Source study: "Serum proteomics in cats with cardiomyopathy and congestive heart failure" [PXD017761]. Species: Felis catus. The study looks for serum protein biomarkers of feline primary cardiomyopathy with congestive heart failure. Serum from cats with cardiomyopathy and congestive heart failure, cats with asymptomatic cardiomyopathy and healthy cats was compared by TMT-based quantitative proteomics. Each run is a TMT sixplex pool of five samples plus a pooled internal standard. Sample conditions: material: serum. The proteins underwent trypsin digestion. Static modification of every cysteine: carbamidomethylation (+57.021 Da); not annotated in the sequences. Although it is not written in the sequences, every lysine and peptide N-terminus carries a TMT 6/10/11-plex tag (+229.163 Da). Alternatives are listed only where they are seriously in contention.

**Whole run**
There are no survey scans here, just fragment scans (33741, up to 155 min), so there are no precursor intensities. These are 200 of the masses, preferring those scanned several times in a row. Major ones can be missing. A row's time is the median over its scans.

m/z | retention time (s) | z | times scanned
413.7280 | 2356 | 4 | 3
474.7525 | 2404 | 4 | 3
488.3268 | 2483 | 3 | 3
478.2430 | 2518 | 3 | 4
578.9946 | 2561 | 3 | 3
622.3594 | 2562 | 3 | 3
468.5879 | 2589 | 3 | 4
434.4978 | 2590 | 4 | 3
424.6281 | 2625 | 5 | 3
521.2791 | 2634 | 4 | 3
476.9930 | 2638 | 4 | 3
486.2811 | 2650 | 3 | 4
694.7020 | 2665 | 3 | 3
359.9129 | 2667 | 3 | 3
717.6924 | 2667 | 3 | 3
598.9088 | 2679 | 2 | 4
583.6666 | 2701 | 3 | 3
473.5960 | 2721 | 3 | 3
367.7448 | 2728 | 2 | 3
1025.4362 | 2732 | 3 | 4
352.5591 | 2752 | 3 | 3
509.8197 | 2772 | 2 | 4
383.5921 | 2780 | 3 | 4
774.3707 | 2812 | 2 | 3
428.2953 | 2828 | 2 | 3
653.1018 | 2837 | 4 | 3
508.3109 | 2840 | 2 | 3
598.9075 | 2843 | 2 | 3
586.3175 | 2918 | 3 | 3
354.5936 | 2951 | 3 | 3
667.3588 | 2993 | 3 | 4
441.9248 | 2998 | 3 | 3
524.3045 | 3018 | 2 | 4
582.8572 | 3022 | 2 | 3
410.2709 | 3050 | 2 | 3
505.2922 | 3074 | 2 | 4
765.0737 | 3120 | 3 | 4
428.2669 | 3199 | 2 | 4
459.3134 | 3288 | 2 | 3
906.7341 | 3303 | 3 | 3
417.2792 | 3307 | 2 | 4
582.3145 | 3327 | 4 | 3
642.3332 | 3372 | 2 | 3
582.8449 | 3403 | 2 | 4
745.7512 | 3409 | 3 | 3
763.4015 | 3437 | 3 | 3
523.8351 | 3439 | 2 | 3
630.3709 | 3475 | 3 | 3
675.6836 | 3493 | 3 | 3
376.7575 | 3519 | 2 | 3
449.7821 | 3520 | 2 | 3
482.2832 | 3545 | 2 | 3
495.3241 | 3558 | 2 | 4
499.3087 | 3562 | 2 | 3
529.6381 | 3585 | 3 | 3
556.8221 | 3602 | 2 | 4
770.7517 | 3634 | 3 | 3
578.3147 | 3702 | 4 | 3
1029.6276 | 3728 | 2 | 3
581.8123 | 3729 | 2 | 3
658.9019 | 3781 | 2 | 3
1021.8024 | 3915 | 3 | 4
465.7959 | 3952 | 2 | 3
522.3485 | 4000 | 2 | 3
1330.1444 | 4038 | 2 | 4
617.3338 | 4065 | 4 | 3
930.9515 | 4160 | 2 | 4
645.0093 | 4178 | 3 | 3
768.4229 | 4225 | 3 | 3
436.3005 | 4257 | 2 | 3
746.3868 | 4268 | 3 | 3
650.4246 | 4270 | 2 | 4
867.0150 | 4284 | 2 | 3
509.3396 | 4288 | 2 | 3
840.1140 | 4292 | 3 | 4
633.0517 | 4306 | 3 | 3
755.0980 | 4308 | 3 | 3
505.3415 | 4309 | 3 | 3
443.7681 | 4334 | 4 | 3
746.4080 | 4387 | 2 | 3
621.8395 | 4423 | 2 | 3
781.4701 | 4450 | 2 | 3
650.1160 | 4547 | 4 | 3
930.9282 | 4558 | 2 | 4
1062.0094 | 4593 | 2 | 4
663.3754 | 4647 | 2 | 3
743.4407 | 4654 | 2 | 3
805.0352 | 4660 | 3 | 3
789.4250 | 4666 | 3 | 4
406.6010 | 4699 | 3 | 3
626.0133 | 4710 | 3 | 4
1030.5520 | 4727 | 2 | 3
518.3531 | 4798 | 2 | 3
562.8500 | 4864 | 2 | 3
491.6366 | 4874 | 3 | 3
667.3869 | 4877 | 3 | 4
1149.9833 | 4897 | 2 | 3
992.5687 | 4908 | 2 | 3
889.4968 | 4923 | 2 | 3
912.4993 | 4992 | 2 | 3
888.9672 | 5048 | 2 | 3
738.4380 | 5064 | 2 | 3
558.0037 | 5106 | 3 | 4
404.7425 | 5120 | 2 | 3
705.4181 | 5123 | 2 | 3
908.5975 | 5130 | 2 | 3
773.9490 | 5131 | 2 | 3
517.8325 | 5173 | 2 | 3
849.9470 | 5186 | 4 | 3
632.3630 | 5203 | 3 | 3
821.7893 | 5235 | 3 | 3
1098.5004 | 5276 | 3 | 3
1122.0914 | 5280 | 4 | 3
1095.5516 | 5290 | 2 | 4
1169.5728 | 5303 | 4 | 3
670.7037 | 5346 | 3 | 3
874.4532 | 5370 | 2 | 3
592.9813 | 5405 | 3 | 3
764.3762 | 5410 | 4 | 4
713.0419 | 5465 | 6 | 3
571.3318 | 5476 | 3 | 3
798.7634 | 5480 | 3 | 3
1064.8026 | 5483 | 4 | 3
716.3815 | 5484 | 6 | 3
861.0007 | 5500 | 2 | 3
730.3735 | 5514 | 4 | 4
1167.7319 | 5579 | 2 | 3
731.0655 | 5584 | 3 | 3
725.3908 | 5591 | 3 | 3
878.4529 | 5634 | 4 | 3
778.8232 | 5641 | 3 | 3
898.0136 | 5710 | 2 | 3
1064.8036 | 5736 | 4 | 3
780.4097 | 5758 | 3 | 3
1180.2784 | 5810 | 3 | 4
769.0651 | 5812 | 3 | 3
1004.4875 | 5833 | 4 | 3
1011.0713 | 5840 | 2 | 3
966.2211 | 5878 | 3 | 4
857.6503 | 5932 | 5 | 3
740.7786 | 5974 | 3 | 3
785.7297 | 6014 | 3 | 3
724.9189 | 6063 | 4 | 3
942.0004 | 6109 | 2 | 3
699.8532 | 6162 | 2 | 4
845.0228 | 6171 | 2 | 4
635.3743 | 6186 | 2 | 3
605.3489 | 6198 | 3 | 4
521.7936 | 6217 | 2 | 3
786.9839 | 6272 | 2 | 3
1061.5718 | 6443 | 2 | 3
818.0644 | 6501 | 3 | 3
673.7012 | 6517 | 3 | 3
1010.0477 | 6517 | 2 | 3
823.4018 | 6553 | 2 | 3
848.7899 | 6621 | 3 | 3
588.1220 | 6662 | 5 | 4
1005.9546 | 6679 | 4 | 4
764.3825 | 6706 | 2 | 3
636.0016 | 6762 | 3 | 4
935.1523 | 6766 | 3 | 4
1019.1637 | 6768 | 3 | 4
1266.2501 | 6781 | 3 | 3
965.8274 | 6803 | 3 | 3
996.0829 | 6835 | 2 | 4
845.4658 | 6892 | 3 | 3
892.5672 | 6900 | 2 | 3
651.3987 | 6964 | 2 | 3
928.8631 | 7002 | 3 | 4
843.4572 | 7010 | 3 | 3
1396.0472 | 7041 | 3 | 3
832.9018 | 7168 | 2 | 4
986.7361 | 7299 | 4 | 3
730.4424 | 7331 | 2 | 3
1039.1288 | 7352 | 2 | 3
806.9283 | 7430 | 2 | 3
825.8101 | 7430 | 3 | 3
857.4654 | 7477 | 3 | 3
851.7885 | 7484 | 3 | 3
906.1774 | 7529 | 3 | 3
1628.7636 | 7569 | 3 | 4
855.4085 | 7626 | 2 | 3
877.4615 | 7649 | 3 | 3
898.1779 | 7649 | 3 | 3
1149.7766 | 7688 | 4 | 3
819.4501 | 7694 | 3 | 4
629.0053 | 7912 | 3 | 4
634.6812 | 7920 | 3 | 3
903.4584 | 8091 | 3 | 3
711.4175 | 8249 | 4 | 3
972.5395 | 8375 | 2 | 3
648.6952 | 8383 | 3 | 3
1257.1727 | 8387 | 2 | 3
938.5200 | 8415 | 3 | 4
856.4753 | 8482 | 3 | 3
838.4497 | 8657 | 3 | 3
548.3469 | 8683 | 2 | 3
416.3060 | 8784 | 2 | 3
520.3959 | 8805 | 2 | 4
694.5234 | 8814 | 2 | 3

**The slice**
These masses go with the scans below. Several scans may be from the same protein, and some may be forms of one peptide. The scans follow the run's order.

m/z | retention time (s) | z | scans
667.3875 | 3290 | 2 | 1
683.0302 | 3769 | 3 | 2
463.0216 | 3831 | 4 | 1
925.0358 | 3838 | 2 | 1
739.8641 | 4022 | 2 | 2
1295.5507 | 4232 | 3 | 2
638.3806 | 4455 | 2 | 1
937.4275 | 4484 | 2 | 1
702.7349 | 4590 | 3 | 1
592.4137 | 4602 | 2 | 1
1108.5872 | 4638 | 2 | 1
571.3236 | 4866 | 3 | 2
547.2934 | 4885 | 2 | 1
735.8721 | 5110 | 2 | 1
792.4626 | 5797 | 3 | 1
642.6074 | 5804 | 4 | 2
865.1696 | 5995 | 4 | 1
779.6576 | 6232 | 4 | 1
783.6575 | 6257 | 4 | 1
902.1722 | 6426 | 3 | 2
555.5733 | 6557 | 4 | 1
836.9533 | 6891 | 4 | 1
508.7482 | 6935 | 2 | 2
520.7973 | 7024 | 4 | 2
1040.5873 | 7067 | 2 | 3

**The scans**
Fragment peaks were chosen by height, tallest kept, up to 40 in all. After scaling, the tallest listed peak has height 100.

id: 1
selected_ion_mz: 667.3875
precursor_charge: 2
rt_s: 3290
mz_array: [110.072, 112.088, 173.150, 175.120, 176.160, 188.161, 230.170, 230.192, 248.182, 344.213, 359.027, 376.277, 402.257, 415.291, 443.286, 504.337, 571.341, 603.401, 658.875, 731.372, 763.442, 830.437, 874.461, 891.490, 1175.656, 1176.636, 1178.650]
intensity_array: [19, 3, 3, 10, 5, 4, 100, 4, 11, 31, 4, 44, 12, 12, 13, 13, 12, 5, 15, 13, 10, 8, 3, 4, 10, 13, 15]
Explained peaks:
- 376.277: y1
- 504.337: y2
- 603.401: y3
- 763.442: y4
- 891.490: y5
- 344.213: b1
- 443.286: b2
- 571.341: b3
- 731.372: b4
- 830.437: b5
- 874.461: y5-NH3
- 415.291: a2
- 658.875: prec-NH3^2
- 230.170: tag ion
Peptide: NVQCVQK (0.99)
Source protein: Complement component C7 (C7, A0ABI7YWA4)

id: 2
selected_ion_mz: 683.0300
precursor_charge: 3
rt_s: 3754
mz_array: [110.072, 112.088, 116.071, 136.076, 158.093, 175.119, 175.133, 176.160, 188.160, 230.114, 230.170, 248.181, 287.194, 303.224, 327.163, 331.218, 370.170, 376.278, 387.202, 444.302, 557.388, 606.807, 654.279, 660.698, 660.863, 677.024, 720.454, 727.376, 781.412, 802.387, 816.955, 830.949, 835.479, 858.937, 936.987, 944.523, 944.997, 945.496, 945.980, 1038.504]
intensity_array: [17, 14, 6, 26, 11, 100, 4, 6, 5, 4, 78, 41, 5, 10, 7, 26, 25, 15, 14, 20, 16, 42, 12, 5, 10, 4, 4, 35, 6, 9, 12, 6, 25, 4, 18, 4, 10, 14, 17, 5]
Explained peaks:
- 175.119: y1
- 387.202: y3
- 727.376: y7
- 606.807: y11^2
- 802.387: y14^2
- 858.937: y15^2
- 331.218: b1
- 444.302: b2
- 557.388: b3
- 720.454: b4
- 835.479: b5
- 660.863: b9^2
- 781.412: b12^2
- 830.949: b13^2
- 936.987: b15^2
- 158.093: y1-NH3
- 370.170: y3-NH3
- 303.224: a1
- 677.024: prec-H2O^3
- 112.088: imm R-NH3
- 136.076: imm Y
- 230.170: tag ion
Peptide: TIIYDNSNR(me)PSGVPDR (0.85) or another sequence or form (0.15)
Source protein: Ig lambda variable (A0A291NH89)

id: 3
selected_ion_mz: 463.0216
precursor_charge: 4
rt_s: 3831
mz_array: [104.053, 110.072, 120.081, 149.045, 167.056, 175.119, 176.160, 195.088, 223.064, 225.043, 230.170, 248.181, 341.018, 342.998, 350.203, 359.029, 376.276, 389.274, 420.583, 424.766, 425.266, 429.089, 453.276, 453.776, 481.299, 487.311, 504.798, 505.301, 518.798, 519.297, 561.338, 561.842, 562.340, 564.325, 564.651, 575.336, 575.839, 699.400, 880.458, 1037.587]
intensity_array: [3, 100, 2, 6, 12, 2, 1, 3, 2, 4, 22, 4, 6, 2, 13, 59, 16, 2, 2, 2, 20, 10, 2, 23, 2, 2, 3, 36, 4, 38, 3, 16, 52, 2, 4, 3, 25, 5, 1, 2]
Explained peaks:
- 376.276: y1
- 562.340: y3
- 699.400: y4
- 350.203: y4^2
- 425.266: b3^2
- 453.776: b4^2
- 1037.587: b5
- 519.297: b5^2
- 575.839: b6^2
- 487.311: y2-H2O
- 195.088: int HG
- 104.053: imm M
- 110.072: imm H
- 120.081: imm F
- 230.170: tag ion
Peptide: FKDGMLHGEK (0.99)
Source protein: Beta-2-glycoprotein 1 (APOH, A0ABI7X0U0)

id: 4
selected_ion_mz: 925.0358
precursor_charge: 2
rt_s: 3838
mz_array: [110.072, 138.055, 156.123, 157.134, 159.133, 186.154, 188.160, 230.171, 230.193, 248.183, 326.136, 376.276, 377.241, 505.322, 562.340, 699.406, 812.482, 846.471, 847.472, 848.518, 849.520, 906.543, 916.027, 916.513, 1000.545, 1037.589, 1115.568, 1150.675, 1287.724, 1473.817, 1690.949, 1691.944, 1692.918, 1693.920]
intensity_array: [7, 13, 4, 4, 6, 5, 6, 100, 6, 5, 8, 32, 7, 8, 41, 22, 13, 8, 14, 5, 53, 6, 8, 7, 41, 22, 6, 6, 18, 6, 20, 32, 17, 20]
Same neutral mass as scan 3, in a different charge state and at about the same time. Recurring here: scan 3's b5, y1, y3 and y4.
Explained peaks:
- 376.276: y1
- 505.322: y2
- 562.340: y3
- 699.406: y4
- 812.482: y5
- 1000.545: y7
- 1115.568: y8
- 377.241: b1
- 849.520: b3
- 906.543: b4
- 1037.589: b5
- 1150.675: b6
- 1287.724: b7
- 1473.817: b9
- 916.027: prec-H2O^2
- 916.513: prec-NH3^2
- 110.072: imm H
- 230.171: tag ion
Peptide: FKDGMLHGEK (0.99)
Source protein: Beta-2-glycoprotein 1 (APOH, A0ABI7X0U0)

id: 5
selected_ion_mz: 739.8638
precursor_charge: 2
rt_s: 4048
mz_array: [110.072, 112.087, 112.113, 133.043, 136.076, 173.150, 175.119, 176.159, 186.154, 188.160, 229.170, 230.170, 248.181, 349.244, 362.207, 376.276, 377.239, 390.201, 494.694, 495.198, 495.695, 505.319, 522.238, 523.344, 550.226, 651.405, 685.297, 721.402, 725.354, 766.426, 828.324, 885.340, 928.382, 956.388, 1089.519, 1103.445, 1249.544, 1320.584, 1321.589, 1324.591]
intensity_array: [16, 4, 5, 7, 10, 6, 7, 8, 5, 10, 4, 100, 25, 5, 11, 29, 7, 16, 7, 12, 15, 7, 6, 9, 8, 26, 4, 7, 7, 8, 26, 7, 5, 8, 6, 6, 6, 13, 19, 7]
Explained peaks:
- 376.276: y1
- 523.344: y2
- 651.405: y4
- 766.426: y5
- 1089.519: y7
- 390.201: b1
- 550.226: b2
- 828.324: b4
- 885.340: b5
- 956.388: b6
- 1103.445: b7
- 362.207: a1
- 522.238: a2
- 685.297: a3
- 928.382: a6
- 133.043: imm C(cam)
- 136.076: imm Y
- 230.170: tag ion
Peptide: CCYDGAFK (0.99)
Source protein: Anaphylatoxin-like domain-containing protein (A0ABI7X0R5)

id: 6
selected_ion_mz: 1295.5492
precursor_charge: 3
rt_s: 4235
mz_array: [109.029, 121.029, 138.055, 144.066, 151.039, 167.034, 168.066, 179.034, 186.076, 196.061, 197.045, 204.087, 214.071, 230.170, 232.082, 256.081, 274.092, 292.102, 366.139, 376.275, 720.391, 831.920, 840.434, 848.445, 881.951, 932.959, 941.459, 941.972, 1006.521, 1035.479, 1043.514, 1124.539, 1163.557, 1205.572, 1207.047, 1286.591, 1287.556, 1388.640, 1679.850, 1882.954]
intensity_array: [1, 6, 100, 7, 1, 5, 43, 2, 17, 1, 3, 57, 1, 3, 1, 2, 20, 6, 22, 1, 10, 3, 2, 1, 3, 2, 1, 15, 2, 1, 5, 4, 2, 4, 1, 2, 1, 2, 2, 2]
Explained peaks:
- 376.275: y1
- 720.391: y4
- 848.445: y5
- 1006.521: y7
- 1286.591: b10-H2O
- 1287.556: b10-NH3
- 138.055: HexNAc fragment
- 144.066: HexNAc fragment
- 168.066: HexNAc-2H2O
- 186.076: HexNAc-H2O
- 204.087: HexNAc
- 274.092: NeuAc-H2O
- 292.102: NeuAc
- 366.139: HexHexNAc
- 840.434: Y0^2
- 941.972: Y1^2
- 1043.514: Y2^2
- 1124.539: Y3^2
- 1205.572: Y4^2
- 1679.850: Y0
- 1882.954: Y1
- 230.170: tag ion
Peptide: SGN(HexNAc4Hex5NeuAc2)WSAQPSCK (0.90)
Source protein: Beta-2-glycoprotein 1 (APOH, A0ABI7X0U0)

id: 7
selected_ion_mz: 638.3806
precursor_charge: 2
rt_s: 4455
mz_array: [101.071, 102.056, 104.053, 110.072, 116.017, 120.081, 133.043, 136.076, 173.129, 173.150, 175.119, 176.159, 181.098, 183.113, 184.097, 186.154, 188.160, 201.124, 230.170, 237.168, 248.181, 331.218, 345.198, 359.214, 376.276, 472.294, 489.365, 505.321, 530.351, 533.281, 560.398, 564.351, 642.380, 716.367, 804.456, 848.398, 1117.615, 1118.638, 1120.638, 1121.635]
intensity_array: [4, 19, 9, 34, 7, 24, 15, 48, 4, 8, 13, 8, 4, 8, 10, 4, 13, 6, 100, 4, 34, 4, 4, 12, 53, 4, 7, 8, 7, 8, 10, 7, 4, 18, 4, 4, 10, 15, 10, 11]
Explained peaks:
- 376.276: y1
- 489.365: y2
- 560.398: y3
- 804.456: y5
- 359.214: b1
- 472.294: b2
- 716.367: b4
- 331.218: a1
- 102.056: imm E
- 230.170: tag ion
Peptide: ELEDALK (0.98)
Source protein: Complement component C7 (C7, A0ABI7YWA4)

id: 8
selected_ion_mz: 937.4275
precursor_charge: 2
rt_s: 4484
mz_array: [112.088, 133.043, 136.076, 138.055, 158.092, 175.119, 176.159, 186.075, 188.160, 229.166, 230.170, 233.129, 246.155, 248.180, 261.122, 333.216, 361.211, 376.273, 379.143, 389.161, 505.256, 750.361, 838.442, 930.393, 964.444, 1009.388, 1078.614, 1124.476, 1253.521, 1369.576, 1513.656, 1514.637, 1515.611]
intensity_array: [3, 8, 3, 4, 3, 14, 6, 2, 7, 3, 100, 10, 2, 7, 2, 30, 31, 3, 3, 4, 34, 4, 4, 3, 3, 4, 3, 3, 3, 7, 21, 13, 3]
Explained peaks:
- 175.119: y1
- 246.155: y2
- 505.256: y4
- 964.444: y9
- 1124.476: y10
- 1253.521: y11
- 1513.656: y13
- 361.211: b1
- 750.361: b4
- 1369.576: b10
- 158.092: y1-NH3
- 389.161: y3-NH3
- 333.216: a1
- 233.129: int PY-CO
- 261.122: int PY
- 112.088: imm R-NH3
- 133.043: imm C(cam)
- 136.076: imm Y
- 230.170: tag ion
Peptide: MPYECGSSLDVCAR (0.99)
Source protein: Complement component C7 (C7, A0ABI7YWA4)

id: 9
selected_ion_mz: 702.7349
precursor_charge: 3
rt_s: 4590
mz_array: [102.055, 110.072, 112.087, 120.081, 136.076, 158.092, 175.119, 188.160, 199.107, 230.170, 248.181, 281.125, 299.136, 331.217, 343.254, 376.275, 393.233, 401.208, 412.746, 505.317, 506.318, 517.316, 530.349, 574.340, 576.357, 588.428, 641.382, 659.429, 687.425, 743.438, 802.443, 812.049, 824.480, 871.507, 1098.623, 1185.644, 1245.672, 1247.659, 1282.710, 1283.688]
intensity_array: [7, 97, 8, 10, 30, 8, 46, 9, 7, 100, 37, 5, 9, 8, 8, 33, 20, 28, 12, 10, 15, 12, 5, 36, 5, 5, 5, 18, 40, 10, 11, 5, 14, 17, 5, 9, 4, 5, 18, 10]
Explained peaks:
- 175.119: y1
- 743.438: y6
- 871.507: y7
- 1098.623: y9
- 1185.644: y10
- 1282.710: y11
- 331.217: b1
- 517.316: b3
- 574.340: b4
- 687.425: b5
- 824.480: b6
- 412.746: b6^2
- 158.092: y1-NH3
- 659.429: a5
- 281.125: int PSN-H2O
- 299.136: int PSN
- 102.055: imm E
- 110.072: imm H
- 112.087: imm R-NH3
- 230.170: tag ion
Peptide: TVSGIHPSNIQNLEVLR (0.99)
Source protein: C-X-C motif chemokine (PPBP, A0ABI7X6W7)

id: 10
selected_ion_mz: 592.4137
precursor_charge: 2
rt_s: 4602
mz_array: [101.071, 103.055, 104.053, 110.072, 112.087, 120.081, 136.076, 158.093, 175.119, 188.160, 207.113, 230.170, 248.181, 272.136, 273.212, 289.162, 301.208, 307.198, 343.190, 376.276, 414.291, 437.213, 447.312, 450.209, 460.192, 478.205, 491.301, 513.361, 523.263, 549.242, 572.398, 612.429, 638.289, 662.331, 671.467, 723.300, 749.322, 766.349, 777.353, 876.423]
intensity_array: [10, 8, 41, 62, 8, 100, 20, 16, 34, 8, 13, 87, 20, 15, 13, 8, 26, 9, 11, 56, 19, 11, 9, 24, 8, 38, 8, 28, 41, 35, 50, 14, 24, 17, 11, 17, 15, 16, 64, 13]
Explained peaks:
- 376.276: y1
- 572.398: y3
- 671.467: y4
- 301.208: b1
- 414.291: b2
- 513.361: b3
- 612.429: b4
- 273.212: a1
- 230.170: tag ion
Peptide: AIVVPVK (0.95)
Source protein: Beta-2-glycoprotein 1 (APOH, A0ABI7X0U0)

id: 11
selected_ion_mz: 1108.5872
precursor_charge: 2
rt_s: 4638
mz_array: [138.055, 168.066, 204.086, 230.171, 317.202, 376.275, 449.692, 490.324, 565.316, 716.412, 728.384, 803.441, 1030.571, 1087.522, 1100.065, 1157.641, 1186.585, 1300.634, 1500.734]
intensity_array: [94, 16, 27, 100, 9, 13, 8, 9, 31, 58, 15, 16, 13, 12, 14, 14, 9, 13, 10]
Explained peaks:
- 376.275: y1
- 490.324: y2
- 716.412: y4
- 803.441: y5
- 1030.571: y7
- 317.202: b1
- 565.316: b3
- 728.384: b4
- 1087.522: b8
- 1186.585: b9
- 1300.634: b10
- 1500.734: b12
- 1100.065: prec-NH3^2
- 230.171: tag ion
Peptide: SFTYSSGQVNLSPENK (0.99)
Source protein: Anaphylatoxin-like domain-containing protein (A0ABI7X0R5)

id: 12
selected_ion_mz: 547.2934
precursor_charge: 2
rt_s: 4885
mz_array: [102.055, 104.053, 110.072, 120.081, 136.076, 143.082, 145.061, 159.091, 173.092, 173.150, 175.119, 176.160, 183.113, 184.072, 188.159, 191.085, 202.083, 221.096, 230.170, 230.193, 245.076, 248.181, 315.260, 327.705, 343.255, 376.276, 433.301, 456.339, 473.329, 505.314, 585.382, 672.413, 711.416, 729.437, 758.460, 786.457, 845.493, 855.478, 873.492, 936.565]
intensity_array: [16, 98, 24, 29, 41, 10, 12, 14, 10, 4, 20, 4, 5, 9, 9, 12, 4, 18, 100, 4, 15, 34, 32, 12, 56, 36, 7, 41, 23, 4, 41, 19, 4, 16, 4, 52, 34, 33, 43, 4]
Explained peaks:
- 221.096: y2
- 343.255: b1
- 456.339: b2
- 585.382: b3
- 672.413: b4
- 729.437: b5
- 786.457: b6
- 873.492: b7
- 855.478: b7-H2O
- 315.260: a1
- 758.460: a6
- 845.493: a7
- 145.061: int SG
- 184.072: int SGG-H2O
- 202.083: int SGG
- 102.055: imm E
- 104.053: imm M
- 230.170: tag ion
Peptide: ILESGGSMA (0.99)
Source protein: C-X-C motif chemokine (PPBP, A0ABI7X6W7)

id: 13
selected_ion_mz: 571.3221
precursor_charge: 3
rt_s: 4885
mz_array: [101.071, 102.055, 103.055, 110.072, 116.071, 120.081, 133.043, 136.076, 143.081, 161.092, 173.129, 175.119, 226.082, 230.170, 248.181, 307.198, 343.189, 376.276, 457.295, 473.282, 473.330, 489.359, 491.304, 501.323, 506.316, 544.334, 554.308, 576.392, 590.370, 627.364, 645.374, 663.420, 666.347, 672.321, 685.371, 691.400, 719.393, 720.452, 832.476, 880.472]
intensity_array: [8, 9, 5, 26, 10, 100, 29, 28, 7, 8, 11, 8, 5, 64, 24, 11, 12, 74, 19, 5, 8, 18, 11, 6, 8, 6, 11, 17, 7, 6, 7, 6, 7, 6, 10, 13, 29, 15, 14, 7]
Explained peaks:
- 376.276: y1
- 489.359: y2
- 576.392: y3
- 663.420: y4
- 720.452: y5
- 880.472: y6
- 719.393: b5
- 832.476: b6
- 554.308: b4-H2O
- 691.400: a5
- 120.081: imm F
- 133.043: imm C(cam)
- 230.170: tag ion
Peptide: GPSTFLCGSSLK (0.99)
Source protein: Complement component C7 (C7, A0ABI7YWA4)

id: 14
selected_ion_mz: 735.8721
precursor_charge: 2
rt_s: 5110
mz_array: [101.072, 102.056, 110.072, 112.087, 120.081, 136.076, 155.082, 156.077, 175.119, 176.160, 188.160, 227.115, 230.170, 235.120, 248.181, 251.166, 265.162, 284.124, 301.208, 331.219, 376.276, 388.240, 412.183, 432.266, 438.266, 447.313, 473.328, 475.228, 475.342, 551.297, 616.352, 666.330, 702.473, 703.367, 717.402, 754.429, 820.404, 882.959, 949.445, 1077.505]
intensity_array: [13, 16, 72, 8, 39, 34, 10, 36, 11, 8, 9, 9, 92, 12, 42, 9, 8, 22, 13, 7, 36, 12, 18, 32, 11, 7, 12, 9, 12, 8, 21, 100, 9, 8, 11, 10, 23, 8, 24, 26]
Explained peaks:
- 301.208: b1
- 388.240: b2
- 551.297: b3
- 666.330: b4
- 820.404: b6
- 949.445: b7
- 1077.505: b8
- 284.124: int PGE
- 412.183: int PGEQ
- 101.072: imm Q
- 102.056: imm E
- 136.076: imm Y
- 230.170: tag ion
Peptide: ASYDPGEQIVY (0.99)
Source protein: Beta-2-glycoprotein 1 (APOH, A0ABI7X0U0)

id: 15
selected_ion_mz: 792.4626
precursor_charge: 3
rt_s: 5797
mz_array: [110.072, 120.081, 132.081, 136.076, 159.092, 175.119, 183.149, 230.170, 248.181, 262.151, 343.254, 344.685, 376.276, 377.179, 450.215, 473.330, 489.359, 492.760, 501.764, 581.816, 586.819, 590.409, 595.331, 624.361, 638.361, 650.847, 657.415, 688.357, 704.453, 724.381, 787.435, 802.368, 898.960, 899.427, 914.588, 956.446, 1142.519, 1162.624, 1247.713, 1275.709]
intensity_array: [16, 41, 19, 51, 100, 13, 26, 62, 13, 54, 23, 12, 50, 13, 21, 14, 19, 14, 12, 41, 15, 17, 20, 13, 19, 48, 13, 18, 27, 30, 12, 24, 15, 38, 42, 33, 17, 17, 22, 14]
Explained peaks:
- 376.276: y1
- 489.359: y2
- 590.409: y3
- 704.453: y4
- 914.588: y6
- 1162.624: b8
- 581.816: b8^2
- 1275.709: b9
- 638.361: b9^2
- 1247.713: a9
- 120.081: imm F
- 159.092: imm W
- 230.170: tag ion
Peptide: RFTCPLTGIWPINTLK (0.90)
Source protein: Beta-2-glycoprotein 1 (APOH, A0ABI7X0U0)

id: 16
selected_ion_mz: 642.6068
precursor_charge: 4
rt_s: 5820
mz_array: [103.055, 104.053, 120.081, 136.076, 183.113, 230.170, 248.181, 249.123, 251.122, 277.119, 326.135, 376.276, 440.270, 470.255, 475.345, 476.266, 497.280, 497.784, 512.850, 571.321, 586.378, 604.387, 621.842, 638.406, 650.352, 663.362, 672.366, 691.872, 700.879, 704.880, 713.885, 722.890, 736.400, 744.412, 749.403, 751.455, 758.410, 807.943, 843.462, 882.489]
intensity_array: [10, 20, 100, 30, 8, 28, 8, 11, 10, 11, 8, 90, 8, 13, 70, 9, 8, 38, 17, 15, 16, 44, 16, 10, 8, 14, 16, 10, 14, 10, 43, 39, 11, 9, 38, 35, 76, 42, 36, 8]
Explained peaks:
- 376.276: y1
- 475.345: y2
- 604.387: y3
- 751.455: y4
- 882.489: y5
- 440.270: b3^2
- 497.784: b4^2
- 571.321: b5^2
- 621.842: b6^2
- 672.366: b7^2
- 722.890: b8^2
- 758.410: b9^2
- 807.943: b10^2
- 843.462: b11^2
- 586.378: y3-H2O
- 749.403: b9-H2O^2
- 249.123: int FT
- 277.119: int FE
- 104.053: imm M
- 120.081: imm F
- 136.076: imm Y
- 230.170: tag ion
Peptide: YKEDFTTTAVAMFEVK (0.99)
Source protein: Anaphylatoxin-like domain-containing protein (A0ABI7X0R5)

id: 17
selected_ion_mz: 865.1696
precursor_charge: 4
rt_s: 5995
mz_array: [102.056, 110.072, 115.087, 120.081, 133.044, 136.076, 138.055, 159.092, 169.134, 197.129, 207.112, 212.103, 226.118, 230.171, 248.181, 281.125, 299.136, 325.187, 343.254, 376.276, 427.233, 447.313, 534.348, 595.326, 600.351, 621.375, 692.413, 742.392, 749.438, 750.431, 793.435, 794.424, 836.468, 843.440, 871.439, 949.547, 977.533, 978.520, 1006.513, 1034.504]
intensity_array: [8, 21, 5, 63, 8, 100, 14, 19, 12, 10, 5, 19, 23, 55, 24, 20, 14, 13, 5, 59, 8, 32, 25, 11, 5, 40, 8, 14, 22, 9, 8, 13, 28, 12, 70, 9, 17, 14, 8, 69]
Explained peaks:
- 376.276: y1
- 447.313: y2
- 534.348: y3
- 621.375: y4
- 692.413: y5
- 749.438: y6
- 836.468: y7
- 949.547: y8
- 595.326: b3
- 742.392: b4
- 871.439: b5
- 1034.504: b6
- 843.440: a5
- 1006.513: a6
- 212.103: int PN
- 281.125: int PNS-H2O
- 299.136: int PNS
- 102.056: imm E
- 120.081: imm F
- 133.044: imm C(cam)
- 136.076: imm Y
- 230.171: tag ion
Peptide: YTTFEYPNSISFSCNTGFYLSGASSAK (0.90)
Source protein: Beta-2-glycoprotein 1 (APOH, A0ABI7X0U0)

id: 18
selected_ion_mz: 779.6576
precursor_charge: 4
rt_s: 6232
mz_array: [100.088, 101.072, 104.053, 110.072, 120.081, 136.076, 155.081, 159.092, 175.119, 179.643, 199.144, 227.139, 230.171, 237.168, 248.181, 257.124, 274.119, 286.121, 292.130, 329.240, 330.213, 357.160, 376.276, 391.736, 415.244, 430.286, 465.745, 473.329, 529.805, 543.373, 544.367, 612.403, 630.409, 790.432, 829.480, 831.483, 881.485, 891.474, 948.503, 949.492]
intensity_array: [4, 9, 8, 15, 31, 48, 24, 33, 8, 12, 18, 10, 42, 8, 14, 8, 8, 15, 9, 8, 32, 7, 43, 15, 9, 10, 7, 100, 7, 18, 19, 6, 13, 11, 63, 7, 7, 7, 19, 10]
Explained peaks:
- 376.276: y1
- 473.329: y2
- 237.168: y2^2
- 544.367: y3
- 829.480: y6
- 415.244: y6^2
- 329.240: b1
- 430.286: b2
- 543.373: b3
- 630.409: b4
- 790.432: b5
- 891.474: b6
- 948.503: b7
- 155.081: int PG
- 257.124: int QQ
- 286.121: int PGM
- 292.130: int YQ
- 357.160: int PGMA
- 101.072: imm Q
- 104.053: imm M
- 136.076: imm Y
- 159.092: imm W
- 230.171: tag ion
Peptide: VTISCTGVGSYVDWYQQIPGMAPK (0.90)
Source protein: Ig lambda variable (A0A291NHB2)

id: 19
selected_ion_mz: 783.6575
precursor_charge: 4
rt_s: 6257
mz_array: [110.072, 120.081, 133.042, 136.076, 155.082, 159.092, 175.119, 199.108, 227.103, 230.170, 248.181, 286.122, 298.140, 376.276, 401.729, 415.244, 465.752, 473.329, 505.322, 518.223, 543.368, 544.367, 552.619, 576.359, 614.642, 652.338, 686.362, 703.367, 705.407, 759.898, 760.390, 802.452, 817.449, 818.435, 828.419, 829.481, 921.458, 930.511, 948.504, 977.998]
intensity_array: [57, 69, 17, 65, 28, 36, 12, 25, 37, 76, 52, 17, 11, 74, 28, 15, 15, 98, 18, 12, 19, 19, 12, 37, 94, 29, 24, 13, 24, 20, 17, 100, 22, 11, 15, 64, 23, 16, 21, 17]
Relative to scan 18, the neutral mass is about 16.00 Da heavier. Recurring here: that scan's b3, b7, y1, y2, y3, y6 and y6^2.
Explained peaks:
- 376.276: y1
- 473.329: y2
- 544.367: y3
- 829.481: y6
- 415.244: y6^2
- 543.368: b3
- 948.504: b7
- 286.122: int PGM
- 133.042: imm C(cam)
- 136.076: imm Y
- 159.092: imm W
- 230.170: tag ion
Peptide: VTISCTGVGSYVDW(ox)YQQIPGMAPK (0.85) or another sequence or form (0.15)
Source protein: Ig lambda variable (A0A291NHB2)

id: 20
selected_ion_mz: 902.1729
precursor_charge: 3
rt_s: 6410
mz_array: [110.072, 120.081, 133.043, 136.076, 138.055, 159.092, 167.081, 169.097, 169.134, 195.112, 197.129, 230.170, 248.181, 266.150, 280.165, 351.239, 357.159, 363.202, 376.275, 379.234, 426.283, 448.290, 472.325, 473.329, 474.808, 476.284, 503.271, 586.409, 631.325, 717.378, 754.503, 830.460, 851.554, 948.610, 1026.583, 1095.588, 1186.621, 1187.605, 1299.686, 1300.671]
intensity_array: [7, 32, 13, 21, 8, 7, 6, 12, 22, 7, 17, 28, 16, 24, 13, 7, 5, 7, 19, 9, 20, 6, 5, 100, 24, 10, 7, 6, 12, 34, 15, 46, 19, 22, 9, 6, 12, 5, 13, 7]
Explained peaks:
- 376.275: y1
- 473.329: y2
- 586.409: y3
- 754.503: y5
- 851.554: y6
- 426.283: y6^2
- 948.610: y7
- 474.808: y7^2
- 717.378: b4
- 830.460: b5
- 1026.583: b7
- 1186.621: b8
- 1299.686: b9
- 169.097: int PA
- 169.134: int PV-CO
- 195.112: int PP
- 197.129: int PV
- 266.150: int PPA
- 357.159: int PVC
- 363.202: int PPPA
- 379.234: int PPAI
- 476.284: int PPPAI
- 133.043: imm C(cam)
- 159.092: imm W
- 230.170: tag ion
Peptide: WSVDLPVCLPVTCPPPAIPK (0.99)
Source protein: Beta-2-glycoprotein 1 (APOH, A0ABI7X0U0)

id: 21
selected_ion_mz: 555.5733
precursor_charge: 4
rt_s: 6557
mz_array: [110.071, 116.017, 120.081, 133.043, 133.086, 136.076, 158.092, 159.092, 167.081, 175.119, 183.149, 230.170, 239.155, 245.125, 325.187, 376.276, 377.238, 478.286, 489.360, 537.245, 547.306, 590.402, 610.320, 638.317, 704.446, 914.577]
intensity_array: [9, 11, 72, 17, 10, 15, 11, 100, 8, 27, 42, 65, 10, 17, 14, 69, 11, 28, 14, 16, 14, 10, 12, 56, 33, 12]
Against scan 15, this peptide measures about 156.10 Da lighter. Shared peaks include scan 15's y1, y2, y3, y4 and y6.
Explained peaks:
- 376.276: y1
- 489.360: y2
- 590.402: y3
- 704.446: y4
- 914.577: y6
- 377.238: b1
- 478.286: b2
- 638.317: b3
- 610.320: a3
- 325.187: int PIN
- 120.081: imm F
- 133.043: imm C(cam)
- 159.092: imm W
- 230.170: tag ion
Peptide: FTCPLTGIWPINTLK (0.99)
Source protein: Beta-2-glycoprotein 1 (APOH, A0ABI7X0U0)

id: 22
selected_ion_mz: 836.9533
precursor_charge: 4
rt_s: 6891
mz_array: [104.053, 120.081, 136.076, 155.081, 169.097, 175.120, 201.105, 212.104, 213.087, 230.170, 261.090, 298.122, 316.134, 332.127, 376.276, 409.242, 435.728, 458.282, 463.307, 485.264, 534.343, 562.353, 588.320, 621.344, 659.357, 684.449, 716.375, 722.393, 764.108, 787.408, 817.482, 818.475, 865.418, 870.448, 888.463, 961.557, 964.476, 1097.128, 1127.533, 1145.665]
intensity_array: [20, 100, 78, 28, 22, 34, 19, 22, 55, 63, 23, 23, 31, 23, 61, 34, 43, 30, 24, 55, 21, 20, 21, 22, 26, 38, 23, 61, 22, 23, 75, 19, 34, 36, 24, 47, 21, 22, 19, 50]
Explained peaks: no ion series assigned
Peptide: no reliable match

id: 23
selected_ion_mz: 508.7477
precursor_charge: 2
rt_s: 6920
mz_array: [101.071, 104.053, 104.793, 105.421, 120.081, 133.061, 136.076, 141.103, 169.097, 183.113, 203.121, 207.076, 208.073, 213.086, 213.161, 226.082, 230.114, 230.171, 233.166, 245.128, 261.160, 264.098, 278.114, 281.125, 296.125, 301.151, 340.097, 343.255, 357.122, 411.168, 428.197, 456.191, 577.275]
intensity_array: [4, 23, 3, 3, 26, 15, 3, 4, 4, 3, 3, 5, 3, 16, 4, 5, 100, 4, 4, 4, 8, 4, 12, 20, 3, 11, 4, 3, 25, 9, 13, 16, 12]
Explained peaks: no ion series assigned
Peptide: unknown

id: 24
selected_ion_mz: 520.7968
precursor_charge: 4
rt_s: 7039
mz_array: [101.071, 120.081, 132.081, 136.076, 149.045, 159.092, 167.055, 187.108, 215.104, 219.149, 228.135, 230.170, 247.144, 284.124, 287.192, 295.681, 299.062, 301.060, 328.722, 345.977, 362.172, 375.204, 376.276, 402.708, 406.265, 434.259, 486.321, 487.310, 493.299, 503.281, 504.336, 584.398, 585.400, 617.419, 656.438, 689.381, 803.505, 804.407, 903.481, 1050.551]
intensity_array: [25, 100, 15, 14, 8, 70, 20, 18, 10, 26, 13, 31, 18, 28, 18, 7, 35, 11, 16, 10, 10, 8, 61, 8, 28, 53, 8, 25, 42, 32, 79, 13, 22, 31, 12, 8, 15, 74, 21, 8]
Explained peaks:
- 376.276: y1
- 504.336: y2
- 617.419: y3
- 803.505: y4
- 287.192: b1
- 434.259: b2
- 689.381: b5
- 804.407: b6
- 903.481: b7
- 1050.551: b8
- 487.310: y2-NH3
- 503.281: b3-H2O
- 406.265: a2
- 493.299: a3
- 187.108: int DV-CO
- 215.104: int DV
- 219.149: int VF-CO
- 228.135: int VQ
- 247.144: int VF
- 284.124: int PAD
- 362.172: int DVF
- 375.204: int FVQ
- 101.071: imm Q
- 120.081: imm F
- 159.092: imm W
- 230.170: tag ion
Peptide: GFSPADVFVQWLQK (0.99)
Source protein: Ig-like domain-containing protein (A0ABI7X151)

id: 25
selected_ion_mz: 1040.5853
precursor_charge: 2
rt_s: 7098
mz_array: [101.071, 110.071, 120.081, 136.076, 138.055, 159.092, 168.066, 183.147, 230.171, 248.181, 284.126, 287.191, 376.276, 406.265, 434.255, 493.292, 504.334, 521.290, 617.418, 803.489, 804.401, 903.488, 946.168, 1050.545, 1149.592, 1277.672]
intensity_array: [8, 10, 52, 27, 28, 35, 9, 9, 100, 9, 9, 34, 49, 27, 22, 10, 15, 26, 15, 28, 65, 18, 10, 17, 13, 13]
Same neutral mass as scan 24, in a different charge state. Recurring here: scan 24's b2, b6, b7, b8, y1, y2, y3 and y4.
Explained peaks:
- 376.276: y1
- 504.334: y2
- 617.418: y3
- 803.489: y4
- 287.191: b1
- 434.255: b2
- 521.290: b3
- 804.401: b6
- 903.488: b7
- 1050.545: b8
- 1149.592: b9
- 1277.672: b10
- 406.265: a2
- 493.292: a3
- 284.126: int PAD
- 101.071: imm Q
- 120.081: imm F
- 159.092: imm W
- 230.171: tag ion
Peptide: GFSPADVFVQWLQK (0.99)
Source protein: Ig-like domain-containing protein (A0ABI7X151)

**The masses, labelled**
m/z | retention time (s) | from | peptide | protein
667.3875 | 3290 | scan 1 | NVQCVQK | Complement component C7 (A0ABI7YWA4)
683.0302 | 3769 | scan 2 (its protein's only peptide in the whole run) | TIIYDNSNR(me)PSGVPDR | Ig lambda variable (A0A291NH89) (rests on one peptide)
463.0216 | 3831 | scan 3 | FKDGMLHGEK | APOH
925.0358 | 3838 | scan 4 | FKDGMLHGEK | APOH
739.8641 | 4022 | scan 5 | CCYDGAFK | Anaphylatoxin-like domain-containing protein (A0ABI7X0R5)
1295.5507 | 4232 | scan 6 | SGN(HexNAc4Hex5NeuAc2)WSAQPSCK | APOH
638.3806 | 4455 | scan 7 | ELEDALK | Complement component C7 (A0ABI7YWA4)
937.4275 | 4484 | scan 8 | MPYECGSSLDVCAR | Complement component C7 (A0ABI7YWA4)
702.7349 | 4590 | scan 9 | TVSGIHPSNIQNLEVLR | PPBP
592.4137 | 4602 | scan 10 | AIVVPVK | APOH
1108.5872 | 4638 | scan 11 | SFTYSSGQVNLSPENK | Anaphylatoxin-like domain-containing protein (A0ABI7X0R5)
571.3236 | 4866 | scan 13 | GPSTFLCGSSLK | Complement component C7 (A0ABI7YWA4)
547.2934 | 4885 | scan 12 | ILESGGSMA | PPBP
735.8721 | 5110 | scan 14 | ASYDPGEQIVY | APOH
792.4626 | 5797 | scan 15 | RFTCPLTGIWPINTLK | APOH
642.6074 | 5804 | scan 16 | YKEDFTTTAVAMFEVK | Anaphylatoxin-like domain-containing protein (A0ABI7X0R5)
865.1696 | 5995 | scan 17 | YTTFEYPNSISFSCNTGFYLSGASSAK | APOH
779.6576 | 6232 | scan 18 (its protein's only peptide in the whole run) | VTISCTGVGSYVDWYQQIPGMAPK | Ig lambda variable (A0A291NHB2) (rests on one peptide)
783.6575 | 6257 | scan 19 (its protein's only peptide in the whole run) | VTISCTGVGSYVDW(ox)YQQIPGMAPK | Ig lambda variable (A0A291NHB2) (rests on one peptide)
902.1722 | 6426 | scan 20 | WSVDLPVCLPVTCPPPAIPK | APOH
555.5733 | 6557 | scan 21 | FTCPLTGIWPINTLK | APOH
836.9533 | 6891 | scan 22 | not assigned | -
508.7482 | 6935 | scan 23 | not assigned | -
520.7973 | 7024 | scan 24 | GFSPADVFVQWLQK | Ig-like domain-containing protein (A0ABI7X151)
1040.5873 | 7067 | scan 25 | GFSPADVFVQWLQK | Ig-like domain-containing protein (A0ABI7X151)

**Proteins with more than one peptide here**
- Scans 1, 7, 8 and 13: 4 peptides of Complement component C7 (C7, A0ABI7YWA4). These scans cover residues 376-382, 717-728, 735-741 and 767-780 of its 893 residues.
- Scans 3, 4, 6, 10, 14, 15, 17, 20 and 21: 8 peptides of Beta-2-glycoprotein 1 (APOH, A0ABI7X0U0). These scans cover residues 32-49, 63-78, 97-123, 130-149, 251-261 and 286-295 of its 345 residues.
- Scans 5, 11 and 16: 3 peptides of Anaphylatoxin-like domain-containing protein (A0ABI7X0R5). These scans cover residues 99-114, 241-256 and 289-296 of its 336 residues.
- Scans 9 and 12: 2 peptides of C-X-C motif chemokine (PPBP, A0ABI7X6W7). These scans cover residues 55-71 and 107-115 of its 115 residues.